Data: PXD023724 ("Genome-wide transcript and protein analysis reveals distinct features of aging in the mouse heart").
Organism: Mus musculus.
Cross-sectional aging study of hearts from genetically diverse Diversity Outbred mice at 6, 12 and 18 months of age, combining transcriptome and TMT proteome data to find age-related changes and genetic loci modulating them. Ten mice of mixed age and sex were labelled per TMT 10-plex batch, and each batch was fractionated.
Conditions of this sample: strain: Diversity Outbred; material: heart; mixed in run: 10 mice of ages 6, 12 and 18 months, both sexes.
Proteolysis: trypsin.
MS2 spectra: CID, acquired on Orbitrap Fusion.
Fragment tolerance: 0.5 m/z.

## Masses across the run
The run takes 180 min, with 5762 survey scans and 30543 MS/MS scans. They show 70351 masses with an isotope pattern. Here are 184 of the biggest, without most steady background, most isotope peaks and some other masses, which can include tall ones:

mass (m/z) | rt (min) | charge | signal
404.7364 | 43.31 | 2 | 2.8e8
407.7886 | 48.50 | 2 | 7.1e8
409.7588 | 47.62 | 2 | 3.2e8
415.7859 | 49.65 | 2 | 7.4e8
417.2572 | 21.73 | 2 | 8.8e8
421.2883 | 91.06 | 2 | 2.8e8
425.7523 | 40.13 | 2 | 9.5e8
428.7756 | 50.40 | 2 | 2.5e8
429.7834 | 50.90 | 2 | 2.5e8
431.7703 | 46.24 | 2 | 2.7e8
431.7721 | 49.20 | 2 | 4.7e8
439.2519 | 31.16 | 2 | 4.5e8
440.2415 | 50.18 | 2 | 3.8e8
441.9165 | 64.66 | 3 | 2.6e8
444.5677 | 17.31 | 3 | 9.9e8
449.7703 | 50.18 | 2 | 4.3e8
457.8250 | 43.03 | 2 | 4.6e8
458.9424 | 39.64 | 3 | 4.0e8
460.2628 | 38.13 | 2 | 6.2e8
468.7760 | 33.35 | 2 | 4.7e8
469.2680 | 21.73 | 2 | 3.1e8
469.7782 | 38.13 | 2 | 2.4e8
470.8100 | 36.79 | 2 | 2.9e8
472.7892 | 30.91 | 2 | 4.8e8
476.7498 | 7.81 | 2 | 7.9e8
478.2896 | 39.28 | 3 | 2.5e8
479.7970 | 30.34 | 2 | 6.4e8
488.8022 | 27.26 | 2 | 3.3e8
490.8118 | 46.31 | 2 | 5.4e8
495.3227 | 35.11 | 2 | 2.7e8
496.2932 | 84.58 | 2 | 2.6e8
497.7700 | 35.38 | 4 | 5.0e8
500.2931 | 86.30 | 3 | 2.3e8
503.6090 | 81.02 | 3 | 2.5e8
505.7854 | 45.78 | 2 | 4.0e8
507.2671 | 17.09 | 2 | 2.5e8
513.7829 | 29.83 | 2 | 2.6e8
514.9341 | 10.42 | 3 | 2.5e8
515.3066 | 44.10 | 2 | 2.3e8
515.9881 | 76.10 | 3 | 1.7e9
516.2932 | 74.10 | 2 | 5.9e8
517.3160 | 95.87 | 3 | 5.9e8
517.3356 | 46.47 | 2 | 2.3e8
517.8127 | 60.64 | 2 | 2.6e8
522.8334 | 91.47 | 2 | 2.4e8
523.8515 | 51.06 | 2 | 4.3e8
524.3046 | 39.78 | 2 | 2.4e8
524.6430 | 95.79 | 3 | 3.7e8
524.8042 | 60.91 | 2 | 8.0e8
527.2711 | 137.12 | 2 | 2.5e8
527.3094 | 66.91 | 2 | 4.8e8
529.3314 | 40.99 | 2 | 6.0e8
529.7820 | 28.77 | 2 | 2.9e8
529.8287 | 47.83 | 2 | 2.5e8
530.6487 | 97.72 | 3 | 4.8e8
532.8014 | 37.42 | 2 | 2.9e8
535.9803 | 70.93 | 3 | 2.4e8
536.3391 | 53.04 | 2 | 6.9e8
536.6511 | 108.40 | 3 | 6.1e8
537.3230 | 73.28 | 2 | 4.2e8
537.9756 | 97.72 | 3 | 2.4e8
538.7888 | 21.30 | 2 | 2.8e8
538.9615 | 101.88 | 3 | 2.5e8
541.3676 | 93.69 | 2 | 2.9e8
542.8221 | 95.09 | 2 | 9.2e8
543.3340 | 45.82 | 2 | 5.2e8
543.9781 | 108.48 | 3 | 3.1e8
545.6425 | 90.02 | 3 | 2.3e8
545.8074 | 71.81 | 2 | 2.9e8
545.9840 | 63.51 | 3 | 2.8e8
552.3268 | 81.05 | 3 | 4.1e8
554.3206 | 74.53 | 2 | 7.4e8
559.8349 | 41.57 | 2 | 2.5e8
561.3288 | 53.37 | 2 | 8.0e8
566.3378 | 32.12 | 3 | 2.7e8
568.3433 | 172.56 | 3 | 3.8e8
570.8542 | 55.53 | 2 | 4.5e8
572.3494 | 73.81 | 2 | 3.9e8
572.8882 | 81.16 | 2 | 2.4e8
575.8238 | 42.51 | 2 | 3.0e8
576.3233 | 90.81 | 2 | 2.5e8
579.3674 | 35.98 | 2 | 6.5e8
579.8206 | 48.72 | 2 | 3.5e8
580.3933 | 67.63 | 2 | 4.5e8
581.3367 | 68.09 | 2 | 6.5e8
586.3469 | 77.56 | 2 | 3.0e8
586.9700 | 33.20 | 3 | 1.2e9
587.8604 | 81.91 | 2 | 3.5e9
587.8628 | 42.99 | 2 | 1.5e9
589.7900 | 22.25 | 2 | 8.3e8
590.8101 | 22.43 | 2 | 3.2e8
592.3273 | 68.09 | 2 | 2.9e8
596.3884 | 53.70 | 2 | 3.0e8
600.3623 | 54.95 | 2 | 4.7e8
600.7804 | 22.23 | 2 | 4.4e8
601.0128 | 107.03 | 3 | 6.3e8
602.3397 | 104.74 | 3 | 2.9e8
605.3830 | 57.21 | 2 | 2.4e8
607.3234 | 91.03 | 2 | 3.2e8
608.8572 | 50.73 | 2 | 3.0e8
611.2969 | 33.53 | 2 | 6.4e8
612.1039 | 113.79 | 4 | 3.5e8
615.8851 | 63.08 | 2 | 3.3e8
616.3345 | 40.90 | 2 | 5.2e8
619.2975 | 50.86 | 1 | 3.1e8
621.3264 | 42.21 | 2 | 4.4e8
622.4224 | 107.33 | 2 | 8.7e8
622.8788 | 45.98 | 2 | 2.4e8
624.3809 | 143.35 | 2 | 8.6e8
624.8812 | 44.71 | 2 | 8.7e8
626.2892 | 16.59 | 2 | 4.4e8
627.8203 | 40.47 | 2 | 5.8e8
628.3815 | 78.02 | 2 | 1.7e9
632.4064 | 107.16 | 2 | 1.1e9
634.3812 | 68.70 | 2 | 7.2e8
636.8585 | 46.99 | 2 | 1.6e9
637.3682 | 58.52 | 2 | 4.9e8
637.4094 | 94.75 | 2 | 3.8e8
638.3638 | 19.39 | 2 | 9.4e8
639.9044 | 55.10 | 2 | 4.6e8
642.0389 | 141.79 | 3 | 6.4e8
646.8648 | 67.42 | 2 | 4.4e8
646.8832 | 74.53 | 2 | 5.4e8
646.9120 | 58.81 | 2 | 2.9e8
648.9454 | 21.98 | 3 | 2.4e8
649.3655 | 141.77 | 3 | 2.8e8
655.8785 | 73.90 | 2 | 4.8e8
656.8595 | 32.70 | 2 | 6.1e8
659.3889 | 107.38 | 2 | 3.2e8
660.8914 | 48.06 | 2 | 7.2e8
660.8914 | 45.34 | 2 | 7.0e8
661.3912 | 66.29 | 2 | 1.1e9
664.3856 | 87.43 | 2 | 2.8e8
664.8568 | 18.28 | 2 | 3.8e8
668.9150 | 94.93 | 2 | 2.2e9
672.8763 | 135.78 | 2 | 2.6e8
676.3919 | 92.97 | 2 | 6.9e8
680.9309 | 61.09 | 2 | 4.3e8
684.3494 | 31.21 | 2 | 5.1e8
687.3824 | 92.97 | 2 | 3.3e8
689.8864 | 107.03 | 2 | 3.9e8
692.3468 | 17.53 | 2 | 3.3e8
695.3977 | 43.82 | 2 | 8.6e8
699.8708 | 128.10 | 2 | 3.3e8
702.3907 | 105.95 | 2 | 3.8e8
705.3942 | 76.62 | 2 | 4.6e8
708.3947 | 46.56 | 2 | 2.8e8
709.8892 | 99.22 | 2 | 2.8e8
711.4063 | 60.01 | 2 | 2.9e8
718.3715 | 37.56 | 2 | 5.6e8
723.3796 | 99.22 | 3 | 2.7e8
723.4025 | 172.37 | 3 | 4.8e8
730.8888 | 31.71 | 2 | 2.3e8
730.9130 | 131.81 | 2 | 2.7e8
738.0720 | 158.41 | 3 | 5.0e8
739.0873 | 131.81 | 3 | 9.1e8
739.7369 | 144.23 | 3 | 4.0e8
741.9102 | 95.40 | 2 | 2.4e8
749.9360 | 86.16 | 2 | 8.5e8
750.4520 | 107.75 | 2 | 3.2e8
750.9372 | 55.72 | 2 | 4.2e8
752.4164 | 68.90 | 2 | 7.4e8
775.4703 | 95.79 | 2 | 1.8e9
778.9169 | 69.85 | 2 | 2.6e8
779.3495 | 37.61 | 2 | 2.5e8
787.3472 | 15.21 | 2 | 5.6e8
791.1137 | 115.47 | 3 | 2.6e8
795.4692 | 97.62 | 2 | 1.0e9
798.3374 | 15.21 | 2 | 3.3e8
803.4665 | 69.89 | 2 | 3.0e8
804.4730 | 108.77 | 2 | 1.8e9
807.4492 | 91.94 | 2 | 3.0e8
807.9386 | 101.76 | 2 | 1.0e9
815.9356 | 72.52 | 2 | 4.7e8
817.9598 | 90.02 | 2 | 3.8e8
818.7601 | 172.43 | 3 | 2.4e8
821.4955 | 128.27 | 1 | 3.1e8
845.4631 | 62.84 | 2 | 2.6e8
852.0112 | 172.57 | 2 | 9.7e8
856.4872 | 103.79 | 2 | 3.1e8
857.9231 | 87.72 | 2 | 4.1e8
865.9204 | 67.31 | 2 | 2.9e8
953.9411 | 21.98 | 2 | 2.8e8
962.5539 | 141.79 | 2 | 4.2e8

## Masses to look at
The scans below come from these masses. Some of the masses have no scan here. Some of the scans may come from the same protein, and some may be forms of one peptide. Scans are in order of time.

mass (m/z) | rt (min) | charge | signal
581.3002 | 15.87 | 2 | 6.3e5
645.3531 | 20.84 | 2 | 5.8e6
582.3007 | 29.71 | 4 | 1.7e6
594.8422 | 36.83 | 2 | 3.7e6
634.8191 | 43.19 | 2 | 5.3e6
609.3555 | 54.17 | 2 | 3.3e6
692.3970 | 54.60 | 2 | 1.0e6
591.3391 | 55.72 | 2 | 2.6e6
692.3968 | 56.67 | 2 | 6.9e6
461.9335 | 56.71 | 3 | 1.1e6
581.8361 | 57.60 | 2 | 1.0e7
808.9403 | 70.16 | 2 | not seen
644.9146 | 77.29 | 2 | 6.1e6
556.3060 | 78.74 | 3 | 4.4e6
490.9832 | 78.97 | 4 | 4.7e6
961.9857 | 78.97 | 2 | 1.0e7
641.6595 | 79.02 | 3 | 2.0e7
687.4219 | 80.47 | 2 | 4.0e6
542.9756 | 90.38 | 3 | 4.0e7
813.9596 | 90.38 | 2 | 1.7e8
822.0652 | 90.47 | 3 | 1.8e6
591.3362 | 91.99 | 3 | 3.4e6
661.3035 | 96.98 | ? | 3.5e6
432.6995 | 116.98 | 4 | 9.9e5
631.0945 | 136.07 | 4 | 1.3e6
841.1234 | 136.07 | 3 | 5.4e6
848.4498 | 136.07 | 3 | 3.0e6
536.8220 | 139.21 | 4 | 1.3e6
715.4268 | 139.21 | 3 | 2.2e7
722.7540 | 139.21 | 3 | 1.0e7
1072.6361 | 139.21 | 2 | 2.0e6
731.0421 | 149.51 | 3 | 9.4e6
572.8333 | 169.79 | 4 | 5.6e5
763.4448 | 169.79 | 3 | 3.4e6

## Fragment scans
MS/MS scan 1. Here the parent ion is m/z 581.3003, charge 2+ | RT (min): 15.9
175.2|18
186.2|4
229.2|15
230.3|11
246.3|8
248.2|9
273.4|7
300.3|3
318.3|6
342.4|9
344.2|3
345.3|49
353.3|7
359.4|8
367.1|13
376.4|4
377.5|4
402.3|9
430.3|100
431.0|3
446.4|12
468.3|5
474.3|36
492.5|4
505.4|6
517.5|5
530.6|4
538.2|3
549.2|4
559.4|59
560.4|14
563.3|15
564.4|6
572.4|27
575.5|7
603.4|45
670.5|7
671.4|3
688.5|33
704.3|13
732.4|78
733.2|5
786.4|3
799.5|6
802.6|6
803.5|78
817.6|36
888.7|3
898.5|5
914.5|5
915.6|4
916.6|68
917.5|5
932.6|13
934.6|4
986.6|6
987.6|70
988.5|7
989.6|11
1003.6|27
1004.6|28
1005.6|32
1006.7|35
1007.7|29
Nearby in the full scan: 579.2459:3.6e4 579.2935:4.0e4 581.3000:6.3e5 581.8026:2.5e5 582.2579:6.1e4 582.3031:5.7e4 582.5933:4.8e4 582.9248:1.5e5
First choice: (tmt)-DEEEALAR 0.99
From: CWF19-like protein 1 (Cwf19l1, Q8CI33)
Labelled peaks: 175.2 -> y1 +R; 246.3 -> y2 +A; 359.4 -> y3 +L; 430.3 -> y4 +A; 559.4 -> y5 +E; 688.5 -> y6 +E; 817.6 -> y7 +E; 345.3 -> b1 +(tmt)-D; 474.3 -> b2 +E; 603.4 -> b3 +E; 732.4 -> b4 +E; 803.5 -> b5 +A; 916.6 -> b6 +L; 987.6 -> b7 +A; 229.2 -> y2-NH3; 799.5 -> y7-H2O; 898.5 -> b6-H2O; 446.4 -> a2; 575.5 -> a3; 572.4 -> precursor-H2O(2+); 560.4 -> y5+i; 733.2 -> b4+i; 917.5 -> b6+i; 988.5 -> b7+i

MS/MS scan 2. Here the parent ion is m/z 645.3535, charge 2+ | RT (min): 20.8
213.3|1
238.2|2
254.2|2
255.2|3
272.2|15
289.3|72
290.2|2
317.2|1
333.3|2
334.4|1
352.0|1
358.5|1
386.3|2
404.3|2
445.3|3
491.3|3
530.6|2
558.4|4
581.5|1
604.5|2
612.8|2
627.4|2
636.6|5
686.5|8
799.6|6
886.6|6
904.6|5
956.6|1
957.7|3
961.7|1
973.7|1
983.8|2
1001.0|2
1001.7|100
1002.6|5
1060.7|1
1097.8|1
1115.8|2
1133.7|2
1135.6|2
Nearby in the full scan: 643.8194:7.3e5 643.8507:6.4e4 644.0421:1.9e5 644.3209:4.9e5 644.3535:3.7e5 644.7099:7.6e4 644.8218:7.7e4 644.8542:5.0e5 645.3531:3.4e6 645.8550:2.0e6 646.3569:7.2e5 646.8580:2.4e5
First choice: (tmt)-SQLQISN(deam)NR 0.98
From: Desmoplakin (Dsp, E9Q557)
Labelled peaks: 289.3 -> y2 +NR; 404.3 -> y3 +N(deam); 491.3 -> y4 +S; 445.3 -> b2 +(tmt)-SQ; 558.4 -> b3 +L; 686.5 -> b4 +Q; 799.6 -> b5 +I; 886.6 -> b6 +S; 1001.7 -> b7 +N(deam); 1115.8 -> b8 +N; 272.2 -> y2-NH3; 636.6 -> precursor-H2O(2+); 1002.6 -> b7+i

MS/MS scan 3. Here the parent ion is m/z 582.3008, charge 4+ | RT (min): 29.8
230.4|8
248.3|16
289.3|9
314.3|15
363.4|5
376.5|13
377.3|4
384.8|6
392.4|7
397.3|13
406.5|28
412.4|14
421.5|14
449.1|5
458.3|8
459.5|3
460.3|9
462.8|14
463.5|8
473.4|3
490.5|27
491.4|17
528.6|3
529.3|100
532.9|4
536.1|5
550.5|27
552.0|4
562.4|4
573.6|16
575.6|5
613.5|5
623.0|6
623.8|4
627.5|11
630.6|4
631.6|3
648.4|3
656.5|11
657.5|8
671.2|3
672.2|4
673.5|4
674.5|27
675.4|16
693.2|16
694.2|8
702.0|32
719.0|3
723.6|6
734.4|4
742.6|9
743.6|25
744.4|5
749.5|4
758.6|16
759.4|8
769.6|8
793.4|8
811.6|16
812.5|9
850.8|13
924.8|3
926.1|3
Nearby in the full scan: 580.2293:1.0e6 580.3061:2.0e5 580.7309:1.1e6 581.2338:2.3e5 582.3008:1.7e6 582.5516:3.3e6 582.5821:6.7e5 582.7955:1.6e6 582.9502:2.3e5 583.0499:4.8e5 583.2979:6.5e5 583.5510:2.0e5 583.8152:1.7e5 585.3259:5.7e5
First choice: (tmt)-TEITHLGTC(cam)QDVN(deam)HNK(tmt) 0.75 / (tmt)-TEITHLGTC(cam)Q(deam)DVNHNK(tmt) 0.15
From: Desmoplakin (Dsp, E9Q557)
Labelled peaks for the leading candidate: 376.5 -> y1 +K(tmt); 490.5 -> y2 +N; 627.5 -> y3 +H; 314.3 -> y3(2+); 742.6 -> y4 +N(deam); 421.5 -> y5(2+) +V; 673.5 -> y9(2+); 702.0 -> y10(2+) +G; 758.6 -> y11(2+) +L; 460.3 -> b2 +(tmt)-TE; 573.6 -> b3 +I; 674.5 -> b4 +T; 811.6 -> b5 +H; 406.5 -> b5(2+); 924.8 -> b6 +L; 743.6 -> b11(2+); 850.8 -> b13(2+) +VN(deam); 473.4 -> y2-NH3; 656.5 -> b4-H2O; 793.4 -> b12(2+) or b5-H2O; 675.4 -> b4+i; 812.5 -> b5+i

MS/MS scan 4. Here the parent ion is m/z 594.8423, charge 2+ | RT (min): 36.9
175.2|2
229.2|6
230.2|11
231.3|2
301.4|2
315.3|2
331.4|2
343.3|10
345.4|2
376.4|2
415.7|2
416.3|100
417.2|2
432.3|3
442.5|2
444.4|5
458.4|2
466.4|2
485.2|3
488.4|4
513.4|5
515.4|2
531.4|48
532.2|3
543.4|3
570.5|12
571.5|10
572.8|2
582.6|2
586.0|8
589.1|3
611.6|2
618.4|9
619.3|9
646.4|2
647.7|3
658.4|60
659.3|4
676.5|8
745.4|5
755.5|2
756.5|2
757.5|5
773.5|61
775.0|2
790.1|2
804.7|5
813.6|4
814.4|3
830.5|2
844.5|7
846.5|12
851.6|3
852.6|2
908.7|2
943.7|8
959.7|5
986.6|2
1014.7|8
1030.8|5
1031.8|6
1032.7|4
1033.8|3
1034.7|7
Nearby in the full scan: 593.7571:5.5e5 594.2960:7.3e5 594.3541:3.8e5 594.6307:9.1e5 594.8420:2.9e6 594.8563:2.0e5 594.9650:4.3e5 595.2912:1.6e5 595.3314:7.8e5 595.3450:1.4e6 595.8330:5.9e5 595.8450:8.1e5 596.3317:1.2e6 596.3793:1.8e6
First choice: (tmt)-LTVDN(deam)AVAR 0.99
From: Desmoplakin (Dsp, E9Q557)
Labelled peaks: 175.2 -> y1 +R; 345.4 -> y3 +VA; 416.3 -> y4 +A; 531.4 -> y5 +N(deam); 646.4 -> y6 +D; 745.4 -> y7 +V; 846.5 -> y8 +T; 343.3 -> b1 +(tmt)-L; 444.4 -> b2 +T; 543.4 -> b3 +V; 658.4 -> b4 +D; 773.5 -> b5 +N(deam); 844.5 -> b6 +A; 943.7 -> b7 +V; 1014.7 -> b8 +A; 229.2 -> y2-NH3; 755.5 -> b5-H2O; 756.5 -> b5-NH3; 315.3 -> a1; 515.4 -> a3; 586.0 -> precursor-H2O(2+); 417.2 -> y4+i; 532.2 -> y5+i; 659.3 -> b4+i

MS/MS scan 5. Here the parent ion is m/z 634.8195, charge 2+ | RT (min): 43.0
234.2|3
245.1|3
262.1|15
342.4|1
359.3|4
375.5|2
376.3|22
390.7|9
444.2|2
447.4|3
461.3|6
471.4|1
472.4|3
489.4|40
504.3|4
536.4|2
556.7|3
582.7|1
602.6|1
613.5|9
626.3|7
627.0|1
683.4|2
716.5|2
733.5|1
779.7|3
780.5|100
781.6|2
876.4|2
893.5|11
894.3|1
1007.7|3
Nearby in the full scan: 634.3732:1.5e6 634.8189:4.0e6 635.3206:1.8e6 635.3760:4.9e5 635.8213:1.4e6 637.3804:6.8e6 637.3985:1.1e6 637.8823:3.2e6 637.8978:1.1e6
First choice: NFNLPM(ox)C(cam)K(tmt) 0.98
From: Succinyl-CoA:3-ketoacid coenzyme A transferase 1, mitochondrial (Oxct1, Q9D0K2)
Labelled peaks: 536.4 -> y2 +C(cam)K(tmt); 683.4 -> y3 +M(ox); 780.5 -> y4 +P; 390.7 -> y4(2+); 893.5 -> y5 +L; 447.4 -> y5(2+); 1007.7 -> y6 +N; 504.3 -> y6(2+); 262.1 -> b2 +NF; 489.4 -> b4 +NL; 733.5 -> b6 +PM(ox); 245.1 -> b2-NH3; 472.4 -> b4-NH3; 234.2 -> a2; 461.3 -> a4; 376.3 -> y1 or b3; 781.6 -> y4+i

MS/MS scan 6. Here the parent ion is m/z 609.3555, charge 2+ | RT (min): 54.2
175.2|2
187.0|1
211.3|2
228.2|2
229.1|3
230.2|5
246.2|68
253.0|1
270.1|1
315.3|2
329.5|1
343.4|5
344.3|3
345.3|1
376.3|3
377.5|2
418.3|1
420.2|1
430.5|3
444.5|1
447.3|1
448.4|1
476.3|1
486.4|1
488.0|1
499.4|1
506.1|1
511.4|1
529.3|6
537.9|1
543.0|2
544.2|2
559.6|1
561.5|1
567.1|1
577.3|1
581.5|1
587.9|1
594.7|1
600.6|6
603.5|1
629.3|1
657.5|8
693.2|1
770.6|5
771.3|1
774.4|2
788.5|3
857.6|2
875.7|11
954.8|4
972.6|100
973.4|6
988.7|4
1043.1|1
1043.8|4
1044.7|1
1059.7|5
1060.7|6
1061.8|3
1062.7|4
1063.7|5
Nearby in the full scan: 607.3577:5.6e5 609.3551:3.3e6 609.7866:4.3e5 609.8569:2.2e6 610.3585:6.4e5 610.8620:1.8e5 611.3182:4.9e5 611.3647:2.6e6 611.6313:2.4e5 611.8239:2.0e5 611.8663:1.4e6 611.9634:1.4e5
First choice: (tmt)-LSVQLSDAR 0.99
From: CUE domain-containing protein 2 (Cuedc2, Q9CXX9)
Labelled peaks: 175.2 -> y1 +R; 246.2 -> y2 +A; 788.5 -> y7; 875.7 -> y8 +S; 343.4 -> b1 +(tmt)-L; 430.5 -> b2 +S; 529.3 -> b3 +V; 657.5 -> b4 +Q; 972.6 -> b7 +LSD; 1043.8 -> b8 +A; 229.1 -> y2-NH3; 315.3 -> a1; 600.6 -> precursor-H2O(2+); 1044.7 -> b8+i

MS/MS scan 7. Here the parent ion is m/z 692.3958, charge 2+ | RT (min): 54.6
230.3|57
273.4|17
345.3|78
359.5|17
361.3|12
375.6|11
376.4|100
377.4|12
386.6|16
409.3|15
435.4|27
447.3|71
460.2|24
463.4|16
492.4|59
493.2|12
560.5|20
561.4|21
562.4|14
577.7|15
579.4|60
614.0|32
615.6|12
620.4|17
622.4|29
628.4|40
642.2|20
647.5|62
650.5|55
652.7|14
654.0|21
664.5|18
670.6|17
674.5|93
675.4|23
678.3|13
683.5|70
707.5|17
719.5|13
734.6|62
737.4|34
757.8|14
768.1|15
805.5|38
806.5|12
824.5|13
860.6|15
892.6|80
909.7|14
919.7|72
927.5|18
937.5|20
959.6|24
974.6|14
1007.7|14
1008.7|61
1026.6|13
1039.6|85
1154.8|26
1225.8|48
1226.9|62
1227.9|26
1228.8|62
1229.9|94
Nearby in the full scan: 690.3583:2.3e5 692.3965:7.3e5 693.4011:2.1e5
First choice: (tmt)-N(deam)FSASSIAK(tmt) 0.99
From: Triadin (Trdn, E9Q9K5)
Labelled peaks: 376.4 -> y1 +K(tmt); 447.3 -> y2 +A; 560.5 -> y3 +I; 647.5 -> y4 +S; 734.6 -> y5 +S; 805.5 -> y6 +A; 892.6 -> y7 +S; 1039.6 -> y8 +F; 345.3 -> b1 +(tmt)-N(deam); 492.4 -> b2 +F; 579.4 -> b3 +S; 650.5 -> b4 +A; 737.4 -> b5 +S; 824.5 -> b6 +S; 937.5 -> b7 +I; 1008.7 -> b8 +A; 561.4 -> b3-H2O; 719.5 -> b5-H2O; 683.5 -> precursor-H2O(2+); 377.4 -> y1+i

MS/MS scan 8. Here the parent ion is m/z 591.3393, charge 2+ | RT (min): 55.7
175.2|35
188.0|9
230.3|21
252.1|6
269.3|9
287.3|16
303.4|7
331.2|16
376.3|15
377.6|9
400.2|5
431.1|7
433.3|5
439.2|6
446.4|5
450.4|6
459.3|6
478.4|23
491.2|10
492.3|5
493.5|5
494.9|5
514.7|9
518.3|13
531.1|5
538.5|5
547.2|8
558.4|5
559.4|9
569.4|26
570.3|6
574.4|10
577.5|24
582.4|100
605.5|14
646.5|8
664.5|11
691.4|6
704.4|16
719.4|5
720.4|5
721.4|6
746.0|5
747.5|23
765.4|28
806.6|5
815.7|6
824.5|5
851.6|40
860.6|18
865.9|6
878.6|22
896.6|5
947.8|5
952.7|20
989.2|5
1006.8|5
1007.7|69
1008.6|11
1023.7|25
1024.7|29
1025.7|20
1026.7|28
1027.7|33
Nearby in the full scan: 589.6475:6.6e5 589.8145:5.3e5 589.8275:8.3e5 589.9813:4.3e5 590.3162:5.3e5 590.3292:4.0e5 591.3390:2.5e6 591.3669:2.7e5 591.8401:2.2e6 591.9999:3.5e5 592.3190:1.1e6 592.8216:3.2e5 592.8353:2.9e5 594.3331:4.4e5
First choice: (tmt)-TFVSTLER 0.99
From: Myosin XVIIIb (Myo18b, E9PV66)
Labelled peaks: 175.2 -> y1 +R; 518.3 -> y4 +TLE; 605.5 -> y5 +S; 704.4 -> y6 +V; 851.6 -> y7 +F; 331.2 -> b1 +(tmt)-T; 478.4 -> b2 +F; 577.5 -> b3 +V; 664.5 -> b4 +S; 765.4 -> b5 +T; 878.6 -> b6 +L; 1007.7 -> b7 +E; 287.3 -> y2-NH3; 559.4 -> b3-H2O; 646.5 -> b4-H2O; 747.5 -> b5-H2O; 860.6 -> b6-H2O; 450.4 -> a2; 582.4 -> precursor-H2O(2+); 1008.6 -> b7+i

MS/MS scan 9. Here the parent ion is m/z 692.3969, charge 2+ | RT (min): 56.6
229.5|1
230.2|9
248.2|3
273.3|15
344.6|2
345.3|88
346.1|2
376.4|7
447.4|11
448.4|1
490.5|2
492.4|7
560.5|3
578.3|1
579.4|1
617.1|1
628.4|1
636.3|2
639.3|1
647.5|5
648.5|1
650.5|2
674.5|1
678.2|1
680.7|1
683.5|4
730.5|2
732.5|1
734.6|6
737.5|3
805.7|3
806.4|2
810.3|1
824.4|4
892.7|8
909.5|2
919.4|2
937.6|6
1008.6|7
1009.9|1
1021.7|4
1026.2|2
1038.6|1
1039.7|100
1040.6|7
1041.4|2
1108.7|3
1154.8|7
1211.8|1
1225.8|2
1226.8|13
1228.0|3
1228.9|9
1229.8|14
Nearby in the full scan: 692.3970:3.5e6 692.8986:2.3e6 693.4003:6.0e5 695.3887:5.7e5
The same precursor as scan 7, but 2 min later. Recurring here: that scan's y1, y2, y3, y4, y5, y6, y7 and y8.
First choice: (tmt)-N(deam)FSASSIAK(tmt) 0.98
From: Triadin (Trdn, E9Q9K5)
Labelled peaks: 376.4 -> y1 +K(tmt); 447.4 -> y2 +A; 560.5 -> y3 +I; 647.5 -> y4 +S; 734.6 -> y5 +S; 805.7 -> y6 +A; 892.7 -> y7 +S; 1039.7 -> y8 +F; 345.3 -> b1 +(tmt)-N(deam); 492.4 -> b2 +F; 650.5 -> b4 +SA; 737.5 -> b5 +S; 824.4 -> b6 +S; 937.6 -> b7 +I; 1008.6 -> b8 +A; 1021.7 -> y8-H2O; 683.5 -> precursor-H2O(2+); 448.4 -> y2+i; 648.5 -> y4+i; 1040.6 -> y8+i

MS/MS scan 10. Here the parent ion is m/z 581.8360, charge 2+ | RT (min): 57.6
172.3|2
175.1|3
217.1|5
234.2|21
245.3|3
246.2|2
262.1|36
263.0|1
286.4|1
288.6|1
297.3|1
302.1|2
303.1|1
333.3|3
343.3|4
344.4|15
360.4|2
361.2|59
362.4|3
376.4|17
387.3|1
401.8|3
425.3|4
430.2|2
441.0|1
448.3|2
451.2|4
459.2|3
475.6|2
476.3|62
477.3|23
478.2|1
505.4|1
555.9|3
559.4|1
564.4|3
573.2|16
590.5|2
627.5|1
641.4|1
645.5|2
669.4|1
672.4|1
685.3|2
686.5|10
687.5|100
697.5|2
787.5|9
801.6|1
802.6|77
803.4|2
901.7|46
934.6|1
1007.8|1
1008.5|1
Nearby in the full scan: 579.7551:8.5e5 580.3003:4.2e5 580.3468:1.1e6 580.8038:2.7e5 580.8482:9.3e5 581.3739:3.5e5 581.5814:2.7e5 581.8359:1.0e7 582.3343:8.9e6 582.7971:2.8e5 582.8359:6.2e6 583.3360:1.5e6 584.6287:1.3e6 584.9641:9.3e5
First choice: NFVDPITK(tmt) 0.99
From: Desmoplakin (Dsp, E9Q557)
Labelled peaks: 376.4 -> y1 +K(tmt); 590.5 -> y3 +IT; 687.5 -> y4 +P; 802.6 -> y5 +D; 401.8 -> y5(2+); 901.7 -> y6 +V; 451.2 -> y6(2+); 262.1 -> b2 +NF; 361.2 -> b3 +V; 476.3 -> b4 +D; 686.5 -> b6 +PI; 787.5 -> b7 +T; 245.3 -> b2-NH3; 343.3 -> b3-H2O; 234.2 -> a2; 333.3 -> a3; 448.3 -> a4; 344.4 -> b3-NH3 or y4(2+); 362.4 -> b3+i; 803.4 -> y5+i

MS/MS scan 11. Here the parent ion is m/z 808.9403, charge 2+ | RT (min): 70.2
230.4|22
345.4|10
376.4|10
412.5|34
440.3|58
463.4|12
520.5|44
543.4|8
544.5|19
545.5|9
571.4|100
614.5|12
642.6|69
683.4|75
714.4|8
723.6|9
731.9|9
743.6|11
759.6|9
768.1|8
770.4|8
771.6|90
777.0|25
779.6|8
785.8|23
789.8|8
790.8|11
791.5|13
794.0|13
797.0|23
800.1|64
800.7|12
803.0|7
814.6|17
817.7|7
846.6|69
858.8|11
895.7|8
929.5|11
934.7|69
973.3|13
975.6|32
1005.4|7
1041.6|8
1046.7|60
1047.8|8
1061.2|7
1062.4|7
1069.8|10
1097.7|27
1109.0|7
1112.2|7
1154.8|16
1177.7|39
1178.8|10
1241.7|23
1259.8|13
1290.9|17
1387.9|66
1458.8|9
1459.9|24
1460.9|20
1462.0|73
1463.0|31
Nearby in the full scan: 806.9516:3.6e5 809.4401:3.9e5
First choice: (tmt)-PIMAEYYGSK(tmt) 0.99
From: Inhibitor of carbonic anhydrase (Inhca, Q9DBD0)
Labelled peaks: 376.4 -> y1 +K(tmt); 463.4 -> y2 +S; 520.5 -> y3 +G; 683.4 -> y4 +Y; 846.6 -> y5 +Y; 975.6 -> y6 +E; 1046.7 -> y7 +A; 1177.7 -> y8 +M; 1290.9 -> y9 +I; 440.3 -> b2 +(tmt)-PI; 571.4 -> b3 +M; 642.6 -> b4 +A; 771.6 -> b5 +E; 934.7 -> b6 +Y; 1097.7 -> b7 +Y; 1154.8 -> b8 +G; 1241.7 -> b9 +S; 412.5 -> a2; 543.4 -> a3; 614.5 -> a4; 743.6 -> a5; 800.1 -> precursor-H2O(2+); 1047.8 -> y7+i; 1178.8 -> y8+i

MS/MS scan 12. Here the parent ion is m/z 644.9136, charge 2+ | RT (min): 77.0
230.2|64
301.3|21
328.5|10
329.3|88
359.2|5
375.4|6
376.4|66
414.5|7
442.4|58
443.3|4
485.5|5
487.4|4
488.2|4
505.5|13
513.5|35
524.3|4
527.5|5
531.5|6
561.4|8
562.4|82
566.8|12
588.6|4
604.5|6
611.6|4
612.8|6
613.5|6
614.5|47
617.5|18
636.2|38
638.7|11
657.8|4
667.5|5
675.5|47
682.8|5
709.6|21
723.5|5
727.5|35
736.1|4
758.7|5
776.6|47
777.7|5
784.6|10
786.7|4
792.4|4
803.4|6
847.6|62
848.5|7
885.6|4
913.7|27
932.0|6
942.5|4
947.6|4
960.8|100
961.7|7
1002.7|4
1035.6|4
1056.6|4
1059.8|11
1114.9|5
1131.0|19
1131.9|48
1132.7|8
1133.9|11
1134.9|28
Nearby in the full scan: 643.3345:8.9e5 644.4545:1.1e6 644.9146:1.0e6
First choice: (tmt)-VLATLGEK(tmt) 0.99
From: Myosin light chain 4 (Myl4, P09541) (or a close relative)
Labelled peaks: 376.4 -> y1 +K(tmt); 505.5 -> y2 +E; 562.4 -> y3 +G; 675.5 -> y4 +L; 776.6 -> y5 +T; 847.6 -> y6 +A; 960.8 -> y7 +L; 329.3 -> b1 +(tmt)-V; 442.4 -> b2 +L; 513.5 -> b3 +A; 614.5 -> b4 +T; 727.5 -> b5 +L; 784.6 -> b6 +G; 913.7 -> b7 +E; 359.2 -> y1-NH3; 487.4 -> y2-H2O; 709.6 -> b5-H2O; 301.3 -> a1; 414.5 -> a2; 485.5 -> a3; 885.6 -> a7; 636.2 -> precursor-H2O(2+); 443.3 -> b2+i; 777.7 -> y5+i; 848.5 -> y6+i; 961.7 -> y7+i

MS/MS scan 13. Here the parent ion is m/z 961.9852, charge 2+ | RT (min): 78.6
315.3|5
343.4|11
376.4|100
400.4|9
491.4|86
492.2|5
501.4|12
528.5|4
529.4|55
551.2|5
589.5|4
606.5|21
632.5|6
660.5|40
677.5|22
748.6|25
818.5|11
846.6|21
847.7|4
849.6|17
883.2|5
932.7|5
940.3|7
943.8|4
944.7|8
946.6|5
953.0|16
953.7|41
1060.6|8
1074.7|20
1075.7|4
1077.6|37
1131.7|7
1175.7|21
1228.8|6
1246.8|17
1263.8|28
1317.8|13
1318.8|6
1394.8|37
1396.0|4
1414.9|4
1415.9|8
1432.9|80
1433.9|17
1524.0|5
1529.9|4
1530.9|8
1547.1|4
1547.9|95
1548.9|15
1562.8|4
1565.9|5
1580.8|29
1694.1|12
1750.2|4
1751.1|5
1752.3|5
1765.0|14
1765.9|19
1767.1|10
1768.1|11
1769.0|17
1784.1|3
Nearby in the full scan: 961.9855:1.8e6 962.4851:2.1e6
First choice: (tmt)-LGEMWNNTAADDK(tmt) 0.99
From: High mobility group protein B1 (Hmgb1, P63158)
Labelled peaks: 376.4 -> y1 +K(tmt); 491.4 -> y2 +D; 606.5 -> y3 +D; 677.5 -> y4 +A; 748.6 -> y5 +A; 849.6 -> y6 +T; 1077.6 -> y8 +NN; 1263.8 -> y9 +W; 1394.8 -> y10 +M; 1524.0 -> y11 +E; 1580.8 -> y12 +G; 343.4 -> b1 +(tmt)-L; 400.4 -> b2 +G; 529.4 -> b3 +E; 660.5 -> b4 +M; 846.6 -> b5 +W; 1074.7 -> b7 +NN; 1175.7 -> b8 +T; 1246.8 -> b9 +A; 1317.8 -> b10 +A; 1432.9 -> b11 +D; 1547.9 -> b12 +D; 589.5 -> y3-NH3; 946.6 -> y7-NH3; 1060.6 -> y8-NH3; 1562.8 -> y12-H2O; 1228.8 -> b9-H2O; 1414.9 -> b11-H2O; 1529.9 -> b12-H2O; 1530.9 -> b12-NH3; 315.3 -> a1; 501.4 -> a3; 818.5 -> a5; 932.7 -> a6; 953.0 -> precursor-H2O(2+); 492.2 -> y2+i; 847.7 -> b5+i; 1075.7 -> b7+i; 1318.8 -> b10+i; 1433.9 -> b11+i; 1548.9 -> b12+i

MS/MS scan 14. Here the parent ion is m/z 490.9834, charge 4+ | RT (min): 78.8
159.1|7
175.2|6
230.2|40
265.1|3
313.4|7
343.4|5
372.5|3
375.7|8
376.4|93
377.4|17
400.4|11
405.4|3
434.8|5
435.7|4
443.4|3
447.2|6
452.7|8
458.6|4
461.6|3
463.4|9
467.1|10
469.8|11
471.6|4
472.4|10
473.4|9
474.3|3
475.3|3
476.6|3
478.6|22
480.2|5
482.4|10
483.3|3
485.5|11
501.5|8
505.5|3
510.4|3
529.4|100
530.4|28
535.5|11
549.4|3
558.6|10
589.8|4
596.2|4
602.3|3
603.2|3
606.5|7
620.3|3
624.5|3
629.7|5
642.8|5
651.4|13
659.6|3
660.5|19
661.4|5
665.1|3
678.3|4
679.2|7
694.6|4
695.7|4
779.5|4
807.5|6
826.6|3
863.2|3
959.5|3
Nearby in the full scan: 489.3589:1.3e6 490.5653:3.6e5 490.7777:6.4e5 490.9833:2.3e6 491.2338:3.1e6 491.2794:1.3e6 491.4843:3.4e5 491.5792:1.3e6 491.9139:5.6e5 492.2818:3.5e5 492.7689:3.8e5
Relative to scan 13, the neutral mass is about 37.95 Da heavier. The peaks in common include that scan's b1, b2, b4 and y1.
First choice: (tmt)-LGEMWNNTAADDK(tmt), carrying a calcium ion in place of two protons (+37.947 Da) at an undetermined site 0.90
From: High mobility group protein B1 (Hmgb1, P63158)
Labelled peaks: 376.4 -> y1 +K(tmt); 558.6 -> y8(2+); 651.4 -> y9(2+) +W; 343.4 -> b1 +(tmt)-L; 400.4 -> b2 +G; 660.5 -> b4 +EM; 529.4 -> y2 or b3; 159.1 -> imm W; 377.4 -> y1+i; 661.4 -> b4+i

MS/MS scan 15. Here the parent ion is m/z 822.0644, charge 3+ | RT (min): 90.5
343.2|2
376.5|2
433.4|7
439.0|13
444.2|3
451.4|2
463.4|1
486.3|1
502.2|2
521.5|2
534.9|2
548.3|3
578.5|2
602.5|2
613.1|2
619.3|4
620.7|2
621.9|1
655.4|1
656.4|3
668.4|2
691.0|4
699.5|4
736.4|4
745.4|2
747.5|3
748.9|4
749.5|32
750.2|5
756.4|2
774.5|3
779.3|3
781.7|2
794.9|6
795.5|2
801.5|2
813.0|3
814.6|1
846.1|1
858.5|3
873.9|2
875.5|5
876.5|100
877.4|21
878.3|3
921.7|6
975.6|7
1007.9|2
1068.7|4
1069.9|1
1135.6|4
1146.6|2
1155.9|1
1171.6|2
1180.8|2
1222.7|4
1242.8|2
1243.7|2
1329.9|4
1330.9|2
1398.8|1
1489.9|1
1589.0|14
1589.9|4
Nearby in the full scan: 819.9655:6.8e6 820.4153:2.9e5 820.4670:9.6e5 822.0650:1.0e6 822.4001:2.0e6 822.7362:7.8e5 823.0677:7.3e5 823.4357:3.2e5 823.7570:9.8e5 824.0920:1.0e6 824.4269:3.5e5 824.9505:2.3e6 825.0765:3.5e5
First choice: (tmt)-ETAAATFFSSSC(cam)VPC(cam)ADGK(tmt) 0.99
From: Inhibitor of carbonic anhydrase (Inhca, Q9DBD0)
Labelled peaks: 433.4 -> y2 +GK(tmt); 548.3 -> y3 +D; 619.3 -> y4 +A; 876.5 -> y6 +PC(cam); 439.0 -> y6(2+); 975.6 -> y7 +V; 1135.6 -> y8 +C(cam); 1222.7 -> y9 +S; 774.5 -> b6; 921.7 -> b7 +F; 1068.7 -> b8 +F; 1242.8 -> b10 +SS; 1329.9 -> b11 +S; 1589.0 -> b13 +C(cam)V; 794.9 -> b13(2+); 858.5 -> y6-H2O; 613.1 -> b10-H2O(2+); 736.4 -> b12-H2O(2+); 877.4 -> y6+i; 1243.7 -> b10+i; 1330.9 -> b11+i; 1589.9 -> b13+i

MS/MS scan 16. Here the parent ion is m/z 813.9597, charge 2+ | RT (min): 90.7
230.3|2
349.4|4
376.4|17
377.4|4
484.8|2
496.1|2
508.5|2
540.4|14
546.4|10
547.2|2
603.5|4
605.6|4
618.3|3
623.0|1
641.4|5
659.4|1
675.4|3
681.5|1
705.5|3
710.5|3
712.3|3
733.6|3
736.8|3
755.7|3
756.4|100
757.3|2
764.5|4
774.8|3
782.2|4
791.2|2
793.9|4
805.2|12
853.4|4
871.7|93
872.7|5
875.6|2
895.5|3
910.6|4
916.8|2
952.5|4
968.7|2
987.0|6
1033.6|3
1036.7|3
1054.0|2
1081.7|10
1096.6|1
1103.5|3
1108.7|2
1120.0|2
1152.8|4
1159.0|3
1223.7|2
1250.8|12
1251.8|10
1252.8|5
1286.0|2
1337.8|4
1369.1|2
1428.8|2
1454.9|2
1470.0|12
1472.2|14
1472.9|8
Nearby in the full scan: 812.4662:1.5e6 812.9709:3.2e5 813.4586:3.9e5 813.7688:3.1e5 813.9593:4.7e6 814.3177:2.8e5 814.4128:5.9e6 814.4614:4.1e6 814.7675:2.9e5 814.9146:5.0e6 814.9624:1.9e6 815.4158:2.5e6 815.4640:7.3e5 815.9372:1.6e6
First choice: (tmt)-FYTDPVEAVK(tmt) 0.99
From: Succinyl-CoA:3-ketoacid coenzyme A transferase 1, mitochondrial (Oxct1, Q9D0K2)
Labelled peaks: 376.4 -> y1 +K(tmt); 546.4 -> y3 +AV; 675.4 -> y4 +E; 774.8 -> y5 +V; 871.7 -> y6 +P; 1250.8 -> y9 +YTD; 540.4 -> b2 +(tmt)-FY; 641.4 -> b3 +T; 756.4 -> b4 +D; 853.4 -> b5 +P; 952.5 -> b6 +V; 1081.7 -> b7 +E; 1152.8 -> b8 +A; 968.7 -> y7-H2O; 349.4 -> a1; 805.2 -> precursor-H2O(2+); 547.2 -> y3+i; 757.3 -> b4+i; 872.7 -> y6+i

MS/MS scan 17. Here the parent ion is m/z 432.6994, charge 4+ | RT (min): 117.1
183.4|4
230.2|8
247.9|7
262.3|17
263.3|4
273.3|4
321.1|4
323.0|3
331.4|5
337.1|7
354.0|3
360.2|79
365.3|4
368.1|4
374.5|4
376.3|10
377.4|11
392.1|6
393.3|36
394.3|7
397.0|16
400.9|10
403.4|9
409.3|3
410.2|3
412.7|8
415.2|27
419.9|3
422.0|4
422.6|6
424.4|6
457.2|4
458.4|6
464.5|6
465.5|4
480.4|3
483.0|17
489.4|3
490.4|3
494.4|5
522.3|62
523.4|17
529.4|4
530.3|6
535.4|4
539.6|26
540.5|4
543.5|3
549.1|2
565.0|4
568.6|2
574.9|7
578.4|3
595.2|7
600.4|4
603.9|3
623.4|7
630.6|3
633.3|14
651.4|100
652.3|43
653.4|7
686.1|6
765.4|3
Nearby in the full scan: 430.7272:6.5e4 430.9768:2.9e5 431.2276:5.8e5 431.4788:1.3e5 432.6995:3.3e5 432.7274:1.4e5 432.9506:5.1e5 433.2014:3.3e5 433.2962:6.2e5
First choice: (tmt)-YEELFPAFSDSR + a calcium ion in place of two protons (+37.947 Da) (site open) 0.90
From: Alpha-soluble NSF attachment protein (Napa, Q9DB05)
Labelled peaks: 262.3 -> y2 +SR; 415.2 -> y3 +D(ca); 360.2 -> y6(2+) +AFS; 409.3 -> y7(2+) +P; 483.0 -> y8(2+) +F; 539.6 -> y9(2+) +L; 603.9 -> y10(2+) +E; 393.3 -> b1 +(tmt)-Y; 522.3 -> b2 +E; 651.4 -> b3 +E; 633.3 -> b3-H2O; 365.3 -> a1; 394.3 -> b1+i; 523.4 -> b2+i; 652.3 -> b3+i

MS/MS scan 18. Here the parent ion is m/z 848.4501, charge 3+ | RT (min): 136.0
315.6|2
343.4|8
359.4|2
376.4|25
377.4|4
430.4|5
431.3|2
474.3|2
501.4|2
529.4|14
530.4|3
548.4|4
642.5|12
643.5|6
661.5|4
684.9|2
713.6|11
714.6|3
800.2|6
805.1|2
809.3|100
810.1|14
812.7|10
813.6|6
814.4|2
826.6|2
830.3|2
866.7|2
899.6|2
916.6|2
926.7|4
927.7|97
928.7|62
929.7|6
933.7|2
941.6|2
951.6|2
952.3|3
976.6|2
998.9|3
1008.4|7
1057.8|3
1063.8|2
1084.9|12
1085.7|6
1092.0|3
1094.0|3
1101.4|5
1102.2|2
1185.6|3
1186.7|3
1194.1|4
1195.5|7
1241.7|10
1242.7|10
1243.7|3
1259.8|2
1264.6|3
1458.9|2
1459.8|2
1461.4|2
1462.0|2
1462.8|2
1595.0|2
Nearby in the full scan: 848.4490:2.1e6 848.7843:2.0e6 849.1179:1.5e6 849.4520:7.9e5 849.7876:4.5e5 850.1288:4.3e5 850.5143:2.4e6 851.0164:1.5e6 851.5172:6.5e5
First choice: no confident match

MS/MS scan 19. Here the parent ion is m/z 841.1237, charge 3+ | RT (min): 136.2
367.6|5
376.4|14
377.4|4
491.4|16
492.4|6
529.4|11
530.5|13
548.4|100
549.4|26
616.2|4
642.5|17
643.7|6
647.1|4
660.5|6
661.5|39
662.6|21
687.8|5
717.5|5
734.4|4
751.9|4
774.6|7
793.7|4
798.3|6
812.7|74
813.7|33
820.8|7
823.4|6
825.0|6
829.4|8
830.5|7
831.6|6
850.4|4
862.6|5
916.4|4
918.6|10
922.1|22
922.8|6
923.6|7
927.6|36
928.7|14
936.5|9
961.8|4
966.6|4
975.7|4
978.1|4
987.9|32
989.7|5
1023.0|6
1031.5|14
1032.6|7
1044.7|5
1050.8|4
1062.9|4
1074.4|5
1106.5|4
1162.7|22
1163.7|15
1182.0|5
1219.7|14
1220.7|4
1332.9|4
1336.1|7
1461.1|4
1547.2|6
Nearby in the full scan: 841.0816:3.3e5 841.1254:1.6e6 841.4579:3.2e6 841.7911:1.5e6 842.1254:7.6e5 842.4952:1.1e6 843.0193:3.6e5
First choice: (tmt)-LSVLAVDPSSC(cam)TSGGSLLGDK(tmt) 0.99
From: Methylmalonic aciduria type A homolog, mitochondrial (Mmaa, Q8C7H1)
Labelled peaks: 376.4 -> y1 +K(tmt); 491.4 -> y2 +D; 548.4 -> y3 +G; 661.5 -> y4 +L; 774.6 -> y5 +L; 918.6 -> y7 +GS; 975.7 -> y8 +G; 529.4 -> b3 +(tmt)-LSV; 642.5 -> b4 +L; 812.7 -> b6 +AV; 927.6 -> b7 +D; 987.9 -> b18(2+); 1044.7 -> y9-H2O; 793.7 -> b14-H2O(2+); 922.1 -> b17-H2O(2+); 377.4 -> y1+i; 492.4 -> y2+i; 549.4 -> y3+i; 813.7 -> b6+i; 928.7 -> b7+i

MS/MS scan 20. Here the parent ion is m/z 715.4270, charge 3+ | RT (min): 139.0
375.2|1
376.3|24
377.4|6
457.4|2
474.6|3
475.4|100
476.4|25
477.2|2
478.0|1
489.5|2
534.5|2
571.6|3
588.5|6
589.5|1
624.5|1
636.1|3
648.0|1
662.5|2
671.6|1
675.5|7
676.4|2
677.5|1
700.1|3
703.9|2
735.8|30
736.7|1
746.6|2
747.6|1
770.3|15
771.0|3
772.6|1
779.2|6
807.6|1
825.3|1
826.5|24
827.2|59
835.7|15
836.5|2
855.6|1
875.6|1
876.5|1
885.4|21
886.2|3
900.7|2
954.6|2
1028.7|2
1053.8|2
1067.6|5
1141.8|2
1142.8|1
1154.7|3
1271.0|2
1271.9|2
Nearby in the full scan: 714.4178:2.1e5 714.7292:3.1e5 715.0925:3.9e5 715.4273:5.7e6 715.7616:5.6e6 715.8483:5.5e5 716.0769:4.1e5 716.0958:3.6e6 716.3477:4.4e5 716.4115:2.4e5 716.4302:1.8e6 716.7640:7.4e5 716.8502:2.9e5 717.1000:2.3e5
First choice: (tmt)-ITNLTQQLEQASIVK(tmt) 0.99
From: Desmoplakin (Dsp, E9Q557)
Labelled peaks: 376.3 -> y1 +K(tmt); 475.4 -> y2 +V; 588.5 -> y3 +I; 675.5 -> y4 +S; 900.7 -> b6; 1028.7 -> b7 +Q; 1141.8 -> b8 +L; 1271.0 -> b9 +E; 636.1 -> b9(2+); 700.1 -> b10(2+) +Q; 735.8 -> b11(2+) +A; 779.2 -> b12(2+) +S; 835.7 -> b13(2+) +I; 885.4 -> b14(2+) +V; 770.3 -> b12-H2O(2+); 826.5 -> b13-H2O(2+); 377.4 -> y1+i; 476.4 -> y2+i; 589.5 -> y3+i; 676.4 -> y4+i; 1142.8 -> b8+i; 1271.9 -> b9+i

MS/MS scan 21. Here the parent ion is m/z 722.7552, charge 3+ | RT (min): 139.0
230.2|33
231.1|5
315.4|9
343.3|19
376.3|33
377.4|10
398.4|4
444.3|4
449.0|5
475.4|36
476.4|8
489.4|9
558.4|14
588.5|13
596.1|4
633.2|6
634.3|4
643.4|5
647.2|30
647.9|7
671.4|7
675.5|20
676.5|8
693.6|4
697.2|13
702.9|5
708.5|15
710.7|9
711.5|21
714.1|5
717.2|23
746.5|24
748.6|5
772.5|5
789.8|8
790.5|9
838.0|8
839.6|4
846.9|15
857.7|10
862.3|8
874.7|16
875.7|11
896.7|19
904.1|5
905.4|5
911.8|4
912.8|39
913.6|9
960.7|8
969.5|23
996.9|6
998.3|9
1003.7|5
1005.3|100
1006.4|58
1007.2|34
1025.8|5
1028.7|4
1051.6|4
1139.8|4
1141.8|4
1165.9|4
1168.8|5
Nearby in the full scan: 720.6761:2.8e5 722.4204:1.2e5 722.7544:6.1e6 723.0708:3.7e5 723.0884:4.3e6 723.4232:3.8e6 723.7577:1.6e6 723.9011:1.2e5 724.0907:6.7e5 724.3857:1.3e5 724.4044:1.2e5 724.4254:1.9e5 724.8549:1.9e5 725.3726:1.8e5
Compared with scan 20, this peptide measures about 21.98 Da heavier. Shared peaks include scan 20's b7, b8, y1, y2, y3 and y4. Moved by the same mass, divided by the ion's charge: scan 20's b9(2+) to 647.2, b13(2+) to 846.9.
First choice: (tmt)-ITNLTQQLEQASIVK(tmt), carrying a sodium ion in place of a proton (+21.982 Da) at an undetermined site 0.90
From: Desmoplakin (Dsp, E9Q557)
Labelled peaks: 376.3 -> y1 +K(tmt); 475.4 -> y2 +V; 588.5 -> y3 +I; 675.5 -> y4 +S; 746.5 -> y5 +A; 874.7 -> y6 +Q; 748.6 -> y11(2+); 862.3 -> y13(2+) +NL; 912.8 -> y14(2+) +T; 343.3 -> b1 +(tmt)-I; 444.3 -> b2 +T; 558.4 -> b3 +N; 671.4 -> b4 +L; 772.5 -> b5 +T; 1028.7 -> b7 +QQ; 1141.8 -> b8 +L; 647.2 -> b9(2+) +E(na); 846.9 -> b13(2+); 857.7 -> y6-NH3; 315.4 -> a1; 377.4 -> y1+i; 476.4 -> y2+i; 676.5 -> y4+i; 875.7 -> y6+i

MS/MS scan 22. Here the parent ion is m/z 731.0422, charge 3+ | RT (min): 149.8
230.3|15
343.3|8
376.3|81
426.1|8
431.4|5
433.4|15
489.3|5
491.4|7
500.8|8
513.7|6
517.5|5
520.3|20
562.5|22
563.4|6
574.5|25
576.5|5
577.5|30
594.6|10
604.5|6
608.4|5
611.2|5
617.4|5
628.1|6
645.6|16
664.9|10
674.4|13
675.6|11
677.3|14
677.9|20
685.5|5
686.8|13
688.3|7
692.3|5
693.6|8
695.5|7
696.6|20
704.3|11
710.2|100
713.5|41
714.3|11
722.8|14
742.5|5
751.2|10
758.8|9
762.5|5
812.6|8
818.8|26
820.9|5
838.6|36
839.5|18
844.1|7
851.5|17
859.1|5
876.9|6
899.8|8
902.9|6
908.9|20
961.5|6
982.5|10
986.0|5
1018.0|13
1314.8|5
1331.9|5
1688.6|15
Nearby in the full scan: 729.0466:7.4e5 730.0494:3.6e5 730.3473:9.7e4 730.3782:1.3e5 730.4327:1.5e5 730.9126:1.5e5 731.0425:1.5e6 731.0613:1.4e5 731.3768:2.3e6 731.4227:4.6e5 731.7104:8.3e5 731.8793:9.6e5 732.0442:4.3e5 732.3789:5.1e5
First choice: (tmt)-LM(ox)C(cam)PQEIVDYIADK(tmt) and a sodium ion in place of a proton (+21.982 Da), position not fixed by the fragments 0.85
From: Acyl carrier protein, mitochondrial (Ndufab1, Q9CR21)
Labelled peaks: 376.3 -> y1 +K(tmt); 491.4 -> y2 +D; 562.5 -> y3 +A; 838.6 -> y5 +YI; 594.6 -> y8(2+) +IVD(na); 722.8 -> y10(2+) +QE; 343.3 -> b1 +(tmt)-L; 677.3 -> b9(2+); 758.8 -> b10(2+) +Y; 714.3 -> y10-H2O(2+); 762.5 -> y11-H2O(2+); 899.8 -> b13-H2O(2+); 563.4 -> y3+i; 839.5 -> y5+i

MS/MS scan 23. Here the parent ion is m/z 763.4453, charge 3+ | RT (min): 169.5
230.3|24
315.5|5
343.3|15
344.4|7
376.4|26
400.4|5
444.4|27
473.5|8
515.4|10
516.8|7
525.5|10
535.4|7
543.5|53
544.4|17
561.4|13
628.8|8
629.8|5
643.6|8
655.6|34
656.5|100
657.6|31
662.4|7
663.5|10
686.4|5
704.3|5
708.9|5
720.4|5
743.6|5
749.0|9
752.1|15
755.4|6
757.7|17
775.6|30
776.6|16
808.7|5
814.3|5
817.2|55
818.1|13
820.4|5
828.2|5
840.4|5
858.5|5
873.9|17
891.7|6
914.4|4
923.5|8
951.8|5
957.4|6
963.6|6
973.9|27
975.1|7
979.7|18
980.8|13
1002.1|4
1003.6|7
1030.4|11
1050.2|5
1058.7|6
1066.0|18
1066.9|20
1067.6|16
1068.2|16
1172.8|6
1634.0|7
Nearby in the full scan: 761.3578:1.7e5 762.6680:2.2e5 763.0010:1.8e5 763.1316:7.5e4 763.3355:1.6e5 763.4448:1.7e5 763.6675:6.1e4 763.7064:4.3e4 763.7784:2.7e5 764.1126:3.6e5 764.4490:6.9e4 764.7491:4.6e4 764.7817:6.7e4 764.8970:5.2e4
First choice: (tmt)-LTVLPPELGNLDLTGQK(tmt) and a sodium ion in place of a proton (+21.982 Da), position not fixed by the fragments 0.90
From: Ras suppressor protein 1 (Rsu1, Q01730)
Labelled peaks: 376.4 -> y1 +K(tmt); 561.4 -> y3 +GQ; 662.4 -> y4 +T; 775.6 -> y5 +L; 1003.6 -> y7 +LD; 817.2 -> y13(2+); 873.9 -> y14(2+) +L; 973.9 -> y16(2+) +TV; 343.3 -> b1 +(tmt)-L; 444.4 -> b2 +T; 543.5 -> b3 +V; 656.5 -> b4 +L; 643.6 -> b10(2+); 814.3 -> b13(2+) +LDL; 525.5 -> b3-H2O; 515.4 -> a3; 657.6 -> b4+i; 776.6 -> y5+i

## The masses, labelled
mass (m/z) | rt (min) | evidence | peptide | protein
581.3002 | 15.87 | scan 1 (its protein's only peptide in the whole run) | (tmt)-DEEEALAR | Cwf19l1 (rests on one peptide)
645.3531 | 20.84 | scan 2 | (tmt)-SQLQISN(deam)NR | Dsp
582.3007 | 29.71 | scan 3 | (tmt)-TEITHLGTC(cam)QDVN(deam)HNK(tmt) (site uncertain) | Dsp
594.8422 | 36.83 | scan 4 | (tmt)-LTVDN(deam)AVAR | Dsp
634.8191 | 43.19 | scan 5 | NFNLPM(ox)C(cam)K(tmt) | Oxct1
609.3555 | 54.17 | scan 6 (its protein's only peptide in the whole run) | (tmt)-LSVQLSDAR | Cuedc2 (rests on one peptide)
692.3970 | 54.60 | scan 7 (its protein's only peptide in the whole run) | (tmt)-N(deam)FSASSIAK(tmt) | Trdn (rests on one peptide)
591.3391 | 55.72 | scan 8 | (tmt)-TFVSTLER | Myo18b
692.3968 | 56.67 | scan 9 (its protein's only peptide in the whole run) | (tmt)-N(deam)FSASSIAK(tmt) | Trdn (rests on one peptide)
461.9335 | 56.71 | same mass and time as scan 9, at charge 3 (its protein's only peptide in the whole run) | (tmt)-N(deam)FSASSIAK(tmt) | Trdn (rests on one peptide)
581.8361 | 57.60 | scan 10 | NFVDPITK(tmt) | Dsp
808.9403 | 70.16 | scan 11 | (tmt)-PIMAEYYGSK(tmt) | Inhca
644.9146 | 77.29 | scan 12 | (tmt)-VLATLGEK(tmt) | Myl4 (or a close relative)
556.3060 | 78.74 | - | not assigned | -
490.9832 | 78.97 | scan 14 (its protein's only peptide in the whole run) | (tmt)-LGEMWNNTAADDK(tmt) plus a calcium ion in place of two protons (+37.947 Da), site not determined | Hmgb1 (rests on one peptide)
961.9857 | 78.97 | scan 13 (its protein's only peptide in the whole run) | (tmt)-LGEMWNNTAADDK(tmt) | Hmgb1 (rests on one peptide)
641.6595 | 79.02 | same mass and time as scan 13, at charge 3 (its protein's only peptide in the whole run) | (tmt)-LGEMWNNTAADDK(tmt) | Hmgb1 (rests on one peptide)
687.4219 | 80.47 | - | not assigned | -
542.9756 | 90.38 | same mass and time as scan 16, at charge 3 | (tmt)-FYTDPVEAVK(tmt) | Oxct1
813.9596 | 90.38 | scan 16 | (tmt)-FYTDPVEAVK(tmt) | Oxct1
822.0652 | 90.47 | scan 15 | (tmt)-ETAAATFFSSSC(cam)VPC(cam)ADGK(tmt) | Inhca
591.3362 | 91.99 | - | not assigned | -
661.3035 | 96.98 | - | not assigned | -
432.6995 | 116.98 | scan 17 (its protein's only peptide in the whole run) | (tmt)-YEELFPAFSDSR with a calcium ion in place of two protons (+37.947 Da); the site is not settled | Napa (rests on one peptide)
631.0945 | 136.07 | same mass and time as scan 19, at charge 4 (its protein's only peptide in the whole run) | (tmt)-LSVLAVDPSSC(cam)TSGGSLLGDK(tmt) | Mmaa (rests on one peptide)
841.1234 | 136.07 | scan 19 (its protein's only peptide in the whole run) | (tmt)-LSVLAVDPSSC(cam)TSGGSLLGDK(tmt) | Mmaa (rests on one peptide)
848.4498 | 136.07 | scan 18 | not assigned | -
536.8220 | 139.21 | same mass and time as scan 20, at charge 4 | (tmt)-ITNLTQQLEQASIVK(tmt) | Dsp
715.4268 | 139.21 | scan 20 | (tmt)-ITNLTQQLEQASIVK(tmt) | Dsp
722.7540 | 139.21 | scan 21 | (tmt)-ITNLTQQLEQASIVK(tmt) with a sodium ion in place of a proton (+21.982 Da) (unlocalised) | Dsp
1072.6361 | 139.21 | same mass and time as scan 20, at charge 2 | (tmt)-ITNLTQQLEQASIVK(tmt) | Dsp
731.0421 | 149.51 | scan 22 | (tmt)-LM(ox)C(cam)PQEIVDYIADK(tmt) with a sodium ion in place of a proton (+21.982 Da) (unlocalised) | Ndufab1
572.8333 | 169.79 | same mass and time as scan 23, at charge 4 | (tmt)-LTVLPPELGNLDLTGQK(tmt) plus a sodium ion in place of a proton (+21.982 Da), site not determined | Rsu1
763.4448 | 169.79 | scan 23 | (tmt)-LTVLPPELGNLDLTGQK(tmt) with a sodium ion in place of a proton (+21.982 Da); the site is not settled | Rsu1

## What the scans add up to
- Scans 2, 3, 4, 10, 20 and 21: 5 peptides of Desmoplakin (Dsp, E9Q557). These scans cover residues 650-665, 1624-1638, 1766-1774, 2079-2087 and 2183-2190 of its 2883 residues.
- Scans 5 and 16: 2 peptides of Succinyl-CoA:3-ketoacid coenzyme A transferase 1, mitochondrial (Oxct1, Q9D0K2). These scans cover residues 42-51 and 229-236 of its 520 residues.
- Scans 11 and 15: 2 peptides of Inhibitor of carbonic anhydrase (Inhca, Q9DBD0). These scans cover residues 98-107 and 161-179 of its 700 residues.